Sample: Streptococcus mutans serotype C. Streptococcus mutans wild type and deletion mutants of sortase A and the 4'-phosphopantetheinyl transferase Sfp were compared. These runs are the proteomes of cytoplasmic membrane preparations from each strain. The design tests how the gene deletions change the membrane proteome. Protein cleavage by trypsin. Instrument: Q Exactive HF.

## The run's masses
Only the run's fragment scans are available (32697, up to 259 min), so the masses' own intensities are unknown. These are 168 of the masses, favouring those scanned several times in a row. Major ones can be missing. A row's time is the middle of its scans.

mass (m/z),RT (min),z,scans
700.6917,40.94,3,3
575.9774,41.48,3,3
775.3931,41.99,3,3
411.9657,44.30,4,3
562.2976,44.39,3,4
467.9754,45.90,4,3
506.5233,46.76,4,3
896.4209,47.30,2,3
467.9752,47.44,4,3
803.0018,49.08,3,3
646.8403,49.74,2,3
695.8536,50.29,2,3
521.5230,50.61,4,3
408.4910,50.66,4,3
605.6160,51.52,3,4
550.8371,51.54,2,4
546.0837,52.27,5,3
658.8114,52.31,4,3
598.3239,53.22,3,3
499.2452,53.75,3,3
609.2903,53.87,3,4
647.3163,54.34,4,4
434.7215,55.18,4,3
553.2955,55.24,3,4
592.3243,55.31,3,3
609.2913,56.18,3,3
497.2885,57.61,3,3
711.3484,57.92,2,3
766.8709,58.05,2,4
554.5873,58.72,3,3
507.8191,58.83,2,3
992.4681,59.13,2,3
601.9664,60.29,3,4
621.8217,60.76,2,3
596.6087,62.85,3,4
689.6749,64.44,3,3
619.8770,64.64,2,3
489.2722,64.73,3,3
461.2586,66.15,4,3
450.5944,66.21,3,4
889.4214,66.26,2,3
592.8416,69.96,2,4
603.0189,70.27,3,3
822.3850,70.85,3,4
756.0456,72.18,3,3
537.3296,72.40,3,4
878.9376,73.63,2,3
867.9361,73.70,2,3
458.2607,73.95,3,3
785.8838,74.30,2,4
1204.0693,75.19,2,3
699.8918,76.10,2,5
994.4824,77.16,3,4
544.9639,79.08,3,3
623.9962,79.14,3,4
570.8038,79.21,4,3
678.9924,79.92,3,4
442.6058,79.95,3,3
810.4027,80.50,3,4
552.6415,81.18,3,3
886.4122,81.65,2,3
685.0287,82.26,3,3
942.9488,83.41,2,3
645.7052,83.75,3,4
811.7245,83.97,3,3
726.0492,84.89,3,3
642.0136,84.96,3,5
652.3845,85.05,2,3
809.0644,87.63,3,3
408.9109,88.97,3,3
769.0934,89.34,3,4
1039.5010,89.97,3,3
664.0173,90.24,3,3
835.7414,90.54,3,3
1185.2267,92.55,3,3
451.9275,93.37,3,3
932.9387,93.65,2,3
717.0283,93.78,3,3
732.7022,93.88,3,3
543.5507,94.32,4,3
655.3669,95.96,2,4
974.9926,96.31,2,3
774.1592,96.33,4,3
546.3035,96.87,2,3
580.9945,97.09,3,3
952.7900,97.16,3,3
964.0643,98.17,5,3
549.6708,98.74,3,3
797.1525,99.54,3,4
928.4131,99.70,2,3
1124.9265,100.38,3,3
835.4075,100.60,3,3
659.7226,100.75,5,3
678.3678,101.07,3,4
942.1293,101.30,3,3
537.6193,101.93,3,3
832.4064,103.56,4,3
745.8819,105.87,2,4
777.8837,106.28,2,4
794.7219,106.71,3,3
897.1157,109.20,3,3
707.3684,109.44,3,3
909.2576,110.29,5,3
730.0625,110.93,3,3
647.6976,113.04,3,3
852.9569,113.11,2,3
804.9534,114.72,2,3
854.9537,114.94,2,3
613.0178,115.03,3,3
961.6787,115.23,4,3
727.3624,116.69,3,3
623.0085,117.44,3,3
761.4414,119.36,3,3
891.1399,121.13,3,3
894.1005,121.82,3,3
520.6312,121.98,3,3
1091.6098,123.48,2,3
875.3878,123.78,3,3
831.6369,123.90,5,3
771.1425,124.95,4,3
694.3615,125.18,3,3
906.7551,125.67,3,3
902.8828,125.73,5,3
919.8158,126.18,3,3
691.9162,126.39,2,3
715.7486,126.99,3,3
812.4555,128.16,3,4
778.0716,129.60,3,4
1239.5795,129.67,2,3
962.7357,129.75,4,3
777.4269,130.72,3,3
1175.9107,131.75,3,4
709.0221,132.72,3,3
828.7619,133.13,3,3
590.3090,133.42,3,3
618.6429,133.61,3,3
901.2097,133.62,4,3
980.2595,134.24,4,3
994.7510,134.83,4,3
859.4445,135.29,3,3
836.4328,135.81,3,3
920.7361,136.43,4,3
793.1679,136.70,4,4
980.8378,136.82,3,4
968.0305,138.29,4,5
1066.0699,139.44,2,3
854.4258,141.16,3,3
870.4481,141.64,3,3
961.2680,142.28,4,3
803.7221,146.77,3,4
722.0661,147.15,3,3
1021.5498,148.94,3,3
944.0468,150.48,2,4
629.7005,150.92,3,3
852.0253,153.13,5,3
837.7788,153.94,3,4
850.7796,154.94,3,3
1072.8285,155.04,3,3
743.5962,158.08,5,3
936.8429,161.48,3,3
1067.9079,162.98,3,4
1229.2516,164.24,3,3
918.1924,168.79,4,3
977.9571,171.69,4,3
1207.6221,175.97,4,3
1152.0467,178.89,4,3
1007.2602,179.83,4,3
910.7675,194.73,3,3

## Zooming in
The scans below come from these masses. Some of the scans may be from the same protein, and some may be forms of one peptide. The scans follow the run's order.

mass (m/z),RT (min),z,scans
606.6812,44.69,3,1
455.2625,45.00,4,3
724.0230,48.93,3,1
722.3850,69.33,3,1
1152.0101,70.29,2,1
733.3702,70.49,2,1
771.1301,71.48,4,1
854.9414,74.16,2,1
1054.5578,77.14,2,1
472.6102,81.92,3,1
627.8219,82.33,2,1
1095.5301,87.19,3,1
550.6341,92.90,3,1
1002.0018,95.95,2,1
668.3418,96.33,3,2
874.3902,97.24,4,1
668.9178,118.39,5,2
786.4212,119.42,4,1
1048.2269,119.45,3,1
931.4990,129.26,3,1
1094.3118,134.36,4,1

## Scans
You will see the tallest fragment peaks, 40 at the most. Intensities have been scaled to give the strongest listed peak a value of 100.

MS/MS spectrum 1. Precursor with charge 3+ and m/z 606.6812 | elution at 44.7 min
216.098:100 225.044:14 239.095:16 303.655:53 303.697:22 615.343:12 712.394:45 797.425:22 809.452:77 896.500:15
Rank 1: KAHPYSIVIPPPNVTGK
Est. probability: 0.90
Ion assignments:
615.343  y6
712.394  y7
797.425  b7
809.452  y8
896.500  b8

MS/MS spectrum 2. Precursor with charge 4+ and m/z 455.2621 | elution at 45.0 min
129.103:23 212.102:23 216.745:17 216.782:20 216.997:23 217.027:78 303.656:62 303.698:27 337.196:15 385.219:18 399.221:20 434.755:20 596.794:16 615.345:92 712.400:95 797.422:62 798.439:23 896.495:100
Same neutral mass as scan 1, at another charge and at about the same time. Recurring here: that scan's b7, b8, y6 and y7.
Rank 1: KAHPYSIVIPPPNVTGK
Est. probability: 0.90
Ion assignments:
129.103  y1-H2O
212.102  int PN
337.196  b3
399.221  b7++
615.345  y6
712.400  y7
797.422  b7
896.495  b8

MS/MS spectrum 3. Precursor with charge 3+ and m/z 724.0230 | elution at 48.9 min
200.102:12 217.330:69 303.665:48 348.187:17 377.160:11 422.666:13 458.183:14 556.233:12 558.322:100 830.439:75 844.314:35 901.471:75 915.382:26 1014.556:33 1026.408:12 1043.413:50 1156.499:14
Rank 1: TPNNEC[Carbamidomethyl]QAQIIAGSQPLSNK
Est. probability: 0.90
Ion assignments:
200.102  int QA
348.187  y3
556.233  b5
558.322  y5
830.439  y8
844.314  b7
901.471  y9
1014.556  y10
1043.413  b9
1156.499  b10

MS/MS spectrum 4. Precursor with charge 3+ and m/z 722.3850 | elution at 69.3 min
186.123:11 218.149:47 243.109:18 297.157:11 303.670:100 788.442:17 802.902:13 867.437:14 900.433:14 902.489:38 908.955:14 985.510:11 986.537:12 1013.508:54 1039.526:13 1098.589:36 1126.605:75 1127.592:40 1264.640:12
Rank 1: AGNVTDRWILHNLNETIAK
Est. probability: 0.90
Ion assignments:
218.149  y2
243.109  b3
788.442  y7
867.437  b15++
900.433  b8
902.489  y8
908.955  b16-H2O++
1013.508  b9
1126.605  b10

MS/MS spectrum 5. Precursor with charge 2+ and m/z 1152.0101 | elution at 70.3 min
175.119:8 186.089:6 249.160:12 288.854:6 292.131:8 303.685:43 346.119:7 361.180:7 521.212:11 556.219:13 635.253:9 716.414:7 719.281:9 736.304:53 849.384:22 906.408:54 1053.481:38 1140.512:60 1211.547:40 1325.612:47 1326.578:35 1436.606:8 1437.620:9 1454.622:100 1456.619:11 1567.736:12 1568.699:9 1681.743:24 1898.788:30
Rank 1: IYQGC[Carbamidomethyl]NIENASFGLTNC[Carbamidomethyl]GER
Est. probability: 0.99
Ion assignments:
175.119  y1
186.089  int QG
249.160  a2
292.131  int YQ
346.119  int QGC[Carbamidomethyl]
361.180  y3
521.212  y4
635.253  y5
719.281  b6-NH3
736.304  b6
849.384  b7
906.408  y8
1053.481  y9
1140.512  y10
1211.547  y11
1325.612  y12
1436.606  b13-H2O
1437.620  b13-NH3
1454.622  b13
1567.736  b14
1681.743  y15
1898.788  y17

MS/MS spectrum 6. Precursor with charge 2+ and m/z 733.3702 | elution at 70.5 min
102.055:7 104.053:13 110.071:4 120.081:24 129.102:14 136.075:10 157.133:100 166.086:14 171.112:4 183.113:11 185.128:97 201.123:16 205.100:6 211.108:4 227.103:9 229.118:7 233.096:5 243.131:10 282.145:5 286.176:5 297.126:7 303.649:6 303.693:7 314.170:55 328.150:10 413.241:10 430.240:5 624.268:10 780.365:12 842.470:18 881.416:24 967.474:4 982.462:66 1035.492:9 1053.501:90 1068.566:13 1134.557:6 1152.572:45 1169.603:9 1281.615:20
Rank 1: ALEVATTRPETMF
Est. probability: 0.99
Ion assignments:
102.055  imm(E)
104.053  imm(M)
120.081  imm(F)
157.133  a2
166.086  y1
171.112  int VA
185.128  b2
201.123  int EV-CO
205.100  int TM-CO
211.108  int EV-H2O
227.103  int PE
229.118  int EV
233.096  int TM
243.131  int LE
286.176  a3
297.126  y2
314.170  b3
328.150  int PET
413.241  b4
430.240  int ATTR
624.268  y5
780.365  y6
842.470  b8
881.416  y7
982.462  y8
1035.492  y9-H2O
1053.501  y9
1068.566  b10
1134.557  y10-H2O
1152.572  y10
1169.603  b11
1281.615  y11

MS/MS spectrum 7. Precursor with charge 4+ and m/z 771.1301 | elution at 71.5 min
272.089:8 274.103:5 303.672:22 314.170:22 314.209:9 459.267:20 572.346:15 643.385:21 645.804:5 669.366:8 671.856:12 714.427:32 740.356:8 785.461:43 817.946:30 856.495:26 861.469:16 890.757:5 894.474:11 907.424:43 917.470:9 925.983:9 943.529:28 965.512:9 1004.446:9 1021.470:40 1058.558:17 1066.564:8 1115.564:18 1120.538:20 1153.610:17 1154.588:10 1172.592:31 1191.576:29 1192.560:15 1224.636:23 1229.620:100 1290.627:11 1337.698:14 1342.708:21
Rank 1: ALEVATTRPETMFGDTAVAVNPNDDRYK
Est. probability: 0.60
Ion assignments:
274.103  int GDT
314.170  b3
907.424  y7
1004.446  y8-NH3
1021.470  y8
1120.538  y9
1191.576  y10
1290.627  y11
Another precursor seems to contribute: SIIGGGDSAAAAINLGR (2+), giving b3 314.209, y4 459.267, y6 643.385, y7 714.427, y8 785.461, y9 856.495, y10 943.529, y11 1058.558, y14 1229.620, y15 1342.708

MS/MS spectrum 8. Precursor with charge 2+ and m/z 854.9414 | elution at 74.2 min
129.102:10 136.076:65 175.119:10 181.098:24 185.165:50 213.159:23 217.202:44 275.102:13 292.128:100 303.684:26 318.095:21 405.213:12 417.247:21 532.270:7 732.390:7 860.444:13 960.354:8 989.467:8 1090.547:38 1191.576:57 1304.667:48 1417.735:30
Rank 1: YQILTTEQSIDLER
Est. probability: 0.99
Ion assignments:
136.076  imm(Y)
175.119  y1
275.102  b2-NH3
292.128  b2
405.213  b3
417.247  y3
532.270  y4
732.390  y6
860.444  y7
1090.547  y9
1191.576  y10
1304.667  y11
1417.735  y12

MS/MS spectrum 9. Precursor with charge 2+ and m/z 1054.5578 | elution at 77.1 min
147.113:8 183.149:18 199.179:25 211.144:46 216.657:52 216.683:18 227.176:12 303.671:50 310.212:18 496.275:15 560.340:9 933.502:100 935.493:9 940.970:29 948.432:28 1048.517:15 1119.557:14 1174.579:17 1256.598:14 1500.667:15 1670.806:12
Rank 1: LIPIVADEHADPEFGTGVVK with an M+1 precursor
Est. probability: 0.90
Ion assignments:
147.113  y1
183.149  int IP-CO
199.179  a2
211.144  int IP
227.176  b2
310.212  int PIV
496.275  int PIVAD
560.340  y6
933.502  y9
940.970  y18++
1048.517  y10
1119.557  y11
1500.667  y14
1670.806  y16

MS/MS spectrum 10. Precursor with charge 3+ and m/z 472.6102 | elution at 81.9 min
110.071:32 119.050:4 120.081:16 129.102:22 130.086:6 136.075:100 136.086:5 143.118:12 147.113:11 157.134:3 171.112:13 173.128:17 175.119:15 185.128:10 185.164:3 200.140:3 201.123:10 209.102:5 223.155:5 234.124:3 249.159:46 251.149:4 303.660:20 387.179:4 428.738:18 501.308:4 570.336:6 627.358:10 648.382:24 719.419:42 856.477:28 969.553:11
Rank 1: YIAVLHAFNLVR
Est. probability: 0.99
Ion assignments:
110.071  imm(H)
120.081  imm(F)
136.075  imm(Y)
143.118  int AV-CO
157.134  int IA-CO
171.112  int AV
175.119  y1
185.128  int IA
209.102  int HA
223.155  int LH-CO
249.159  a2
251.149  int LH
428.738  y7++
501.308  y4
570.336  y10++
648.382  y5
719.419  y6
856.477  y7
969.553  y8

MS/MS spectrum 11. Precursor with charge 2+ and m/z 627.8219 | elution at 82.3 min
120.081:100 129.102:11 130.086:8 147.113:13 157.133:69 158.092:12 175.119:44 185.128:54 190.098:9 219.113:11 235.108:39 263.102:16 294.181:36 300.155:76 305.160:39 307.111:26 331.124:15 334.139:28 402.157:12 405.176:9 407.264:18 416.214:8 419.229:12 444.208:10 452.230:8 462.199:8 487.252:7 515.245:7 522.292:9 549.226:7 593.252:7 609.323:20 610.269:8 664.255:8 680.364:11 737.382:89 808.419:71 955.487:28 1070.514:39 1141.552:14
Rank 1: LADFAGASDIFK
Est. probability: 0.99
Ion assignments:
120.081  imm(F)
129.102  y1-H2O
130.086  y1-NH3
147.113  y1
157.133  a2
185.128  b2
219.113  int FA
235.108  int DF-CO
263.102  int DF
294.181  y2
300.155  b3
331.124  int GASD
334.139  int ADF
405.176  int ADFA
407.264  y3
522.292  y4
609.323  y5
680.364  y6
737.382  y7
808.419  y8
955.487  y9
1070.514  y10
1141.552  y11

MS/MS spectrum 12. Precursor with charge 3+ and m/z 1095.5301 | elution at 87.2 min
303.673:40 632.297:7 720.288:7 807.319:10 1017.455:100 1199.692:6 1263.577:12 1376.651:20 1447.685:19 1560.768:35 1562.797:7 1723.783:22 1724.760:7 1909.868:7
Rank 1: AISEGYRDLEEIAIYGETQKPISPC[Carbamidomethyl]GAC[Carbamidomethyl]R with an M+1 precursor
Est. probability: 0.90
Ion assignments:
632.297  b11++
720.288  y6
807.319  y7
1017.455  y9
1263.577  b11
1376.651  b12
1447.685  b13
1560.768  b14
1723.783  y15

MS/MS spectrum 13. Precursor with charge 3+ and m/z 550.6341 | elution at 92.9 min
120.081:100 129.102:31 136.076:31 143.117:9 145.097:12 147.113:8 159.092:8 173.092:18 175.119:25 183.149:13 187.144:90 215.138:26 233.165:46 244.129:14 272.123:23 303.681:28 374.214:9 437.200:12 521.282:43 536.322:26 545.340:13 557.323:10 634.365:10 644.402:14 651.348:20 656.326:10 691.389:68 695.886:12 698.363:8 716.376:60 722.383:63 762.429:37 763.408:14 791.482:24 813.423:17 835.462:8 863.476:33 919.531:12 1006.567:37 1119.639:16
Rank 1: TITAAESLTAGLFQAR
Est. probability: 0.99
Ion assignments:
120.081  imm(F)
145.097  int TA-CO
173.092  int TA
175.119  y1
187.144  a2
215.138  b2
244.129  int TAA
272.123  int AAE
374.214  y3
521.282  y4
634.365  y5
656.326  b7-H2O
691.389  y6
762.429  y7
863.476  y8

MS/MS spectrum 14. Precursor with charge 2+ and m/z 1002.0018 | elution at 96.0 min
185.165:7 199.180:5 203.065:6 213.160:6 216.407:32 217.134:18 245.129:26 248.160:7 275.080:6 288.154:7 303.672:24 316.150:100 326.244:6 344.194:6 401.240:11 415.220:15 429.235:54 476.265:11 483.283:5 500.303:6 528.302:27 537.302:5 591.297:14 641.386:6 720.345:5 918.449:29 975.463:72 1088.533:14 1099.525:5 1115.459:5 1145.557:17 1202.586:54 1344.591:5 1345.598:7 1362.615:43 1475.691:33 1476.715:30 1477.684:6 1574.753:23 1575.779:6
Rank 1: SDLIVLC[Carbamidomethyl]GGLGPTEDDLTK
Est. probability: 0.99
Ion assignments:
185.165  int IV-CO
203.065  b2
213.160  int IV
248.160  y2
275.080  int C[Carbamidomethyl]GG
288.154  a3
316.150  b3
326.244  int LIV
401.240  a4
429.235  b4
476.265  y4
500.303  a5
528.302  b5
591.297  y5
641.386  b6
720.345  y6
918.449  y8
975.463  y9
1088.533  y10
1145.557  y11
1202.586  y12
1344.591  y13-H2O
1345.598  y13-NH3
1362.615  y13
1475.691  y14
1574.753  y15

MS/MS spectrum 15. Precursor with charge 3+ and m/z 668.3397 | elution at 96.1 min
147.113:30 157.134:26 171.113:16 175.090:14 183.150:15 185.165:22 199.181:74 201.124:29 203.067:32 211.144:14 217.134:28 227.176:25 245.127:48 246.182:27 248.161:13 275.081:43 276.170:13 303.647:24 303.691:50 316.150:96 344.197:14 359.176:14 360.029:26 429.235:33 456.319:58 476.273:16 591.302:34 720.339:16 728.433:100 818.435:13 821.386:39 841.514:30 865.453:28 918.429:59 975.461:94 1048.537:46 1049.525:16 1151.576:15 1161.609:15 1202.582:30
The same neutral mass as scan 14, at another charge and at about the same time. Shared peaks include that scan's b4, y2, y4, y5, y6, y8, y9 and y12.
Rank 1: SDLIVLC[Carbamidomethyl]GGLGPTEDDLTK
Est. probability: 0.99
Ion assignments:
147.113  y1
203.067  b2
248.161  y2
275.081  int C[Carbamidomethyl]GG
316.150  b3
429.235  b4
476.273  y4
591.302  y5
720.339  y6
821.386  y7
918.429  y8
975.461  y9
1202.582  y12

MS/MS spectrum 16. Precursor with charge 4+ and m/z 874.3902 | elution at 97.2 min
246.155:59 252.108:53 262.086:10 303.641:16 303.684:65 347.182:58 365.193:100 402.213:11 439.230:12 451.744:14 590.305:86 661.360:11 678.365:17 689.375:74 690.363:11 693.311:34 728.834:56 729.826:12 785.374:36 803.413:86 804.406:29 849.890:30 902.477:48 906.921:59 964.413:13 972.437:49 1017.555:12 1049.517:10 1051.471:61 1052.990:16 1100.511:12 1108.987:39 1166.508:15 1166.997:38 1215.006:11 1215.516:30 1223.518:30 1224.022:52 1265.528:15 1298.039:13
Rank 1: HNLPQVNVM[Oxidation]NDDGTMNELAGEFAGMDRFEAR
Est. probability: 0.99
Ion assignments:
246.155  y2
252.108  b2
262.086  int M[Oxidation]N
347.182  b3-H2O
365.193  b3
402.213  b7++
439.230  int PQVN
451.744  b8++
590.305  b5
678.365  y5
689.375  b6
693.311  y12++
728.834  y13++
785.374  y14++
803.413  b7
849.890  y15++
902.477  b8
906.921  y16++
972.437  y17++
1049.517  b9
1051.471  y19++
1108.987  y20++
1166.508  y21++
1215.006  y22-NH3++
1215.516  y22-NH3++ isotope
1223.518  y22++
1224.022  y22++ isotope

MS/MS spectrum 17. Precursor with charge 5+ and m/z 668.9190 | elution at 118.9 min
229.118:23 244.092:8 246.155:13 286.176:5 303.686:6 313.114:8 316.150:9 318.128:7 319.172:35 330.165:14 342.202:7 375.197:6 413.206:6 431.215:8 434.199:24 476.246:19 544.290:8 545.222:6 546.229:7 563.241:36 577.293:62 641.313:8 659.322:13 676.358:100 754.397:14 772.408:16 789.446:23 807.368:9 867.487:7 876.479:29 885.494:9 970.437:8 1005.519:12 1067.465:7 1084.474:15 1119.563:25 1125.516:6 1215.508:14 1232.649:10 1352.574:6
Rank 1: TALSDIEVIHKDVEGAFYHMNYMLEDGSR
Est. probability: 0.90
Ion assignments:
286.176  b3
316.150  int LSD
319.172  y3
342.202  int IEV
434.199  y4
563.241  y5
807.368  y7
970.437  y8
1067.465  y18++
1084.474  y9
1215.508  y10
1352.574  y11
Another precursor seems to contribute: DLTTDLLINESIVTTEAR (3+), giving b2 229.118, y2 246.155, b3 330.165, y3 375.197, b4 431.215, y4 476.246, y5 577.293, b6 659.322, y6 676.358, b7 772.408, y7 789.446, y8 876.479, b8 885.494, y9 1005.519, y10 1119.563, y11 1232.649

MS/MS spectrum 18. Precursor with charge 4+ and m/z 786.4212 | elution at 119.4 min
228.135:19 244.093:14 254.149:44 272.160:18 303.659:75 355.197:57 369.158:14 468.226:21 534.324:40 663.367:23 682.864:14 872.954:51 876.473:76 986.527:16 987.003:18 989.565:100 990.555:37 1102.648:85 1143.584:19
Rank 1: GLTTPGMTVSLLNIDQDGNLLLNVETGTKK
Est. probability: 0.90
Ion assignments:
228.135  int LN
244.093  int DQ
254.149  b3-H2O
272.160  b3
355.197  b4-H2O
534.324  y5
663.367  y6
872.954  y16++
876.473  y8
986.527  y18++
989.565  y9
1102.648  y10

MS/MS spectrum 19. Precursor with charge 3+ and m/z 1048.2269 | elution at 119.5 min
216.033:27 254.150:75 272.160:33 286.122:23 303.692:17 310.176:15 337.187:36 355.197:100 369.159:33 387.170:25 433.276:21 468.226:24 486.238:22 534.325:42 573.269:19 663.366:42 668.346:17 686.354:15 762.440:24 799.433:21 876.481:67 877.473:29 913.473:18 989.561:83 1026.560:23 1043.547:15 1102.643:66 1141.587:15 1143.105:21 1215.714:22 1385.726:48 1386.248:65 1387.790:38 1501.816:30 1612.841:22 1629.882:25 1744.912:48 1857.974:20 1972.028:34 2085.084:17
Same neutral mass as scan 18, at another charge and at about the same time. Recurring here: scan 18's b3, y5, y6, y8, y9 and y10.
Rank 1: GLTTPGMTVSLLNIDQDGNLLLNVETGTKK
Est. probability: 0.99
Ion assignments:
254.150  b3-H2O
272.160  b3
286.122  int PGM
355.197  b4-H2O
387.170  int TPGM
433.276  y4
486.238  int PGMTV
534.325  y5
573.269  int PGMTVS
663.366  y6
762.440  y7
876.481  y8
989.561  y9
1102.643  y10
1143.105  y21++
1215.714  y11
1385.726  y26++
1501.816  y14
1612.841  y15-NH3
1629.882  y15
1744.912  y16
1857.974  y17
1972.028  y18
2085.084  y19

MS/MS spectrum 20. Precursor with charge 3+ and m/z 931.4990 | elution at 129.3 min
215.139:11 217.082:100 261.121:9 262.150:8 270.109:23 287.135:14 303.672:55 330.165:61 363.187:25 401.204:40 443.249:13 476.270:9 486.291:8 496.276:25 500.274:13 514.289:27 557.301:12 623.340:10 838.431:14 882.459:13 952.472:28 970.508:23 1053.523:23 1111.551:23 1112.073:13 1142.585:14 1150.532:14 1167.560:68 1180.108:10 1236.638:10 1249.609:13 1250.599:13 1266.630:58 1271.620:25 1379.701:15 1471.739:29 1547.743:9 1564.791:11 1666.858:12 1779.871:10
Rank 1: SEIIAVGTEILTGQIVNTNSQFLSEK with an M+1 precursor
Est. probability: 0.99
Ion assignments:
215.139  int LT
217.082  b2
287.135  int TGQ
330.165  b3
363.187  y3
401.204  int GTEI
443.249  b4
476.270  y4
486.291  a5
496.276  b5-H2O
514.289  b5
623.340  y5
838.431  y7
882.459  b9-H2O
952.472  y8
1053.523  y9
1150.532  y10-NH3
1167.560  y10
1249.609  y11-NH3
1266.630  y11
1379.701  y12
1564.791  y14

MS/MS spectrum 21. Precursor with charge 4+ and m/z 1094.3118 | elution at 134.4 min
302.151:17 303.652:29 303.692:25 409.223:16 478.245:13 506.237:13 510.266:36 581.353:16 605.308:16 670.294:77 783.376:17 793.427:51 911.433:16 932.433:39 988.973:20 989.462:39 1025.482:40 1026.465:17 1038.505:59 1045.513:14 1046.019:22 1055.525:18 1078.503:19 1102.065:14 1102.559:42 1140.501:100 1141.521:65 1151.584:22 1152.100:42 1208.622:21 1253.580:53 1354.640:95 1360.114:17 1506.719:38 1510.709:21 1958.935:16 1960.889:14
Rank 1: unknown
Some peaks fit a peptide that may have been co-isolated: IIPSSYDKLEELRDSDEVLVIPGFFGVTIDNQIC[Carbamidomethyl]TFSR (4+), giving y4 510.266, y5 670.294, y8 1025.482, y11 1354.640, y17 1958.935

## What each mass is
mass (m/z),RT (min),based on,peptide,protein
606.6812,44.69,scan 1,KAHPYSIVIPPPNVTGK,a variant or close relative of valS
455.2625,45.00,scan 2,KAHPYSIVIPPPNVTGK,a variant or close relative of valS
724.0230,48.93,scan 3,TPNNEC[Carbamidomethyl]QAQIIAGSQPLSNK,cinA
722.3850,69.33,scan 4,AGNVTDRWILHNLNETIAK,valS
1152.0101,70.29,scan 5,IYQGC[Carbamidomethyl]NIENASFGLTNC[Carbamidomethyl]GER,Cytidine deaminase (A0AAX1K3L4)
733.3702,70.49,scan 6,ALEVATTRPETMF,valS
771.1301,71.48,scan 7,ALEVATTRPETMFGDTAVAVNPNDDRYK (uncertain),"valS, if the peptide is right"
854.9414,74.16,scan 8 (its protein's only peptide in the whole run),YQILTTEQSIDLER,GNAT family N-acetyltransferase (A0AAX1K4I2) (rests on one peptide)
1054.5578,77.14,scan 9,LIPIVADEHADPEFGTGVVK with an M+1 precursor,valS
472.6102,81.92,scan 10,YIAVLHAFNLVR,cinA
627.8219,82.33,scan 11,LADFAGASDIFK,cinA
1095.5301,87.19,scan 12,AISEGYRDLEEIAIYGETQKPISPC[Carbamidomethyl]GAC[Carbamidomethyl]R with an M+1 precursor,Cytidine deaminase (A0AAX1K3L4)
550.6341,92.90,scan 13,TITAAESLTAGLFQAR,cinA
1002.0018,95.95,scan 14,SDLIVLC[Carbamidomethyl]GGLGPTEDDLTK,cinA
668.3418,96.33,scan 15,SDLIVLC[Carbamidomethyl]GGLGPTEDDLTK,cinA
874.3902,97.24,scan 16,HNLPQVNVM[Oxidation]NDDGTMNELAGEFAGMDRFEAR,valS
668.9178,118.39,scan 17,TALSDIEVIHKDVEGAFYHMNYMLEDGSR,valS
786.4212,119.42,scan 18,GLTTPGMTVSLLNIDQDGNLLLNVETGTKK,DUF6287 domain-containing protein (Q53UB4)
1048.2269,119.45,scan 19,GLTTPGMTVSLLNIDQDGNLLLNVETGTKK,DUF6287 domain-containing protein (Q53UB4)
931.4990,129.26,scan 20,SEIIAVGTEILTGQIVNTNSQFLSEK with an M+1 precursor,cinA
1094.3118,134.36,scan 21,unlabelled,-

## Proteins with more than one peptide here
- Scans 1, 2, 4, 6, 9, 16 and 17: 6 peptides of Valine--tRNA ligase (valS, Q8DSL1) or of its close relatives. Scan 7 may belong here too.
- Scans 3, 10, 11, 13, 14, 15 and 20: 6 peptides of Putative competence-damage inducible protein (cinA, Q8DRX2). These scans cover residues 3-28, 60-78, 112-131, 274-301 and 397-408 of its 418 residues.
- Scans 5 and 12: 2 peptides of Cytidine deaminase (IGS65_002660, A0AAX1K3L4). These scans cover residues 36-55 and 61-89 of its 128 residues.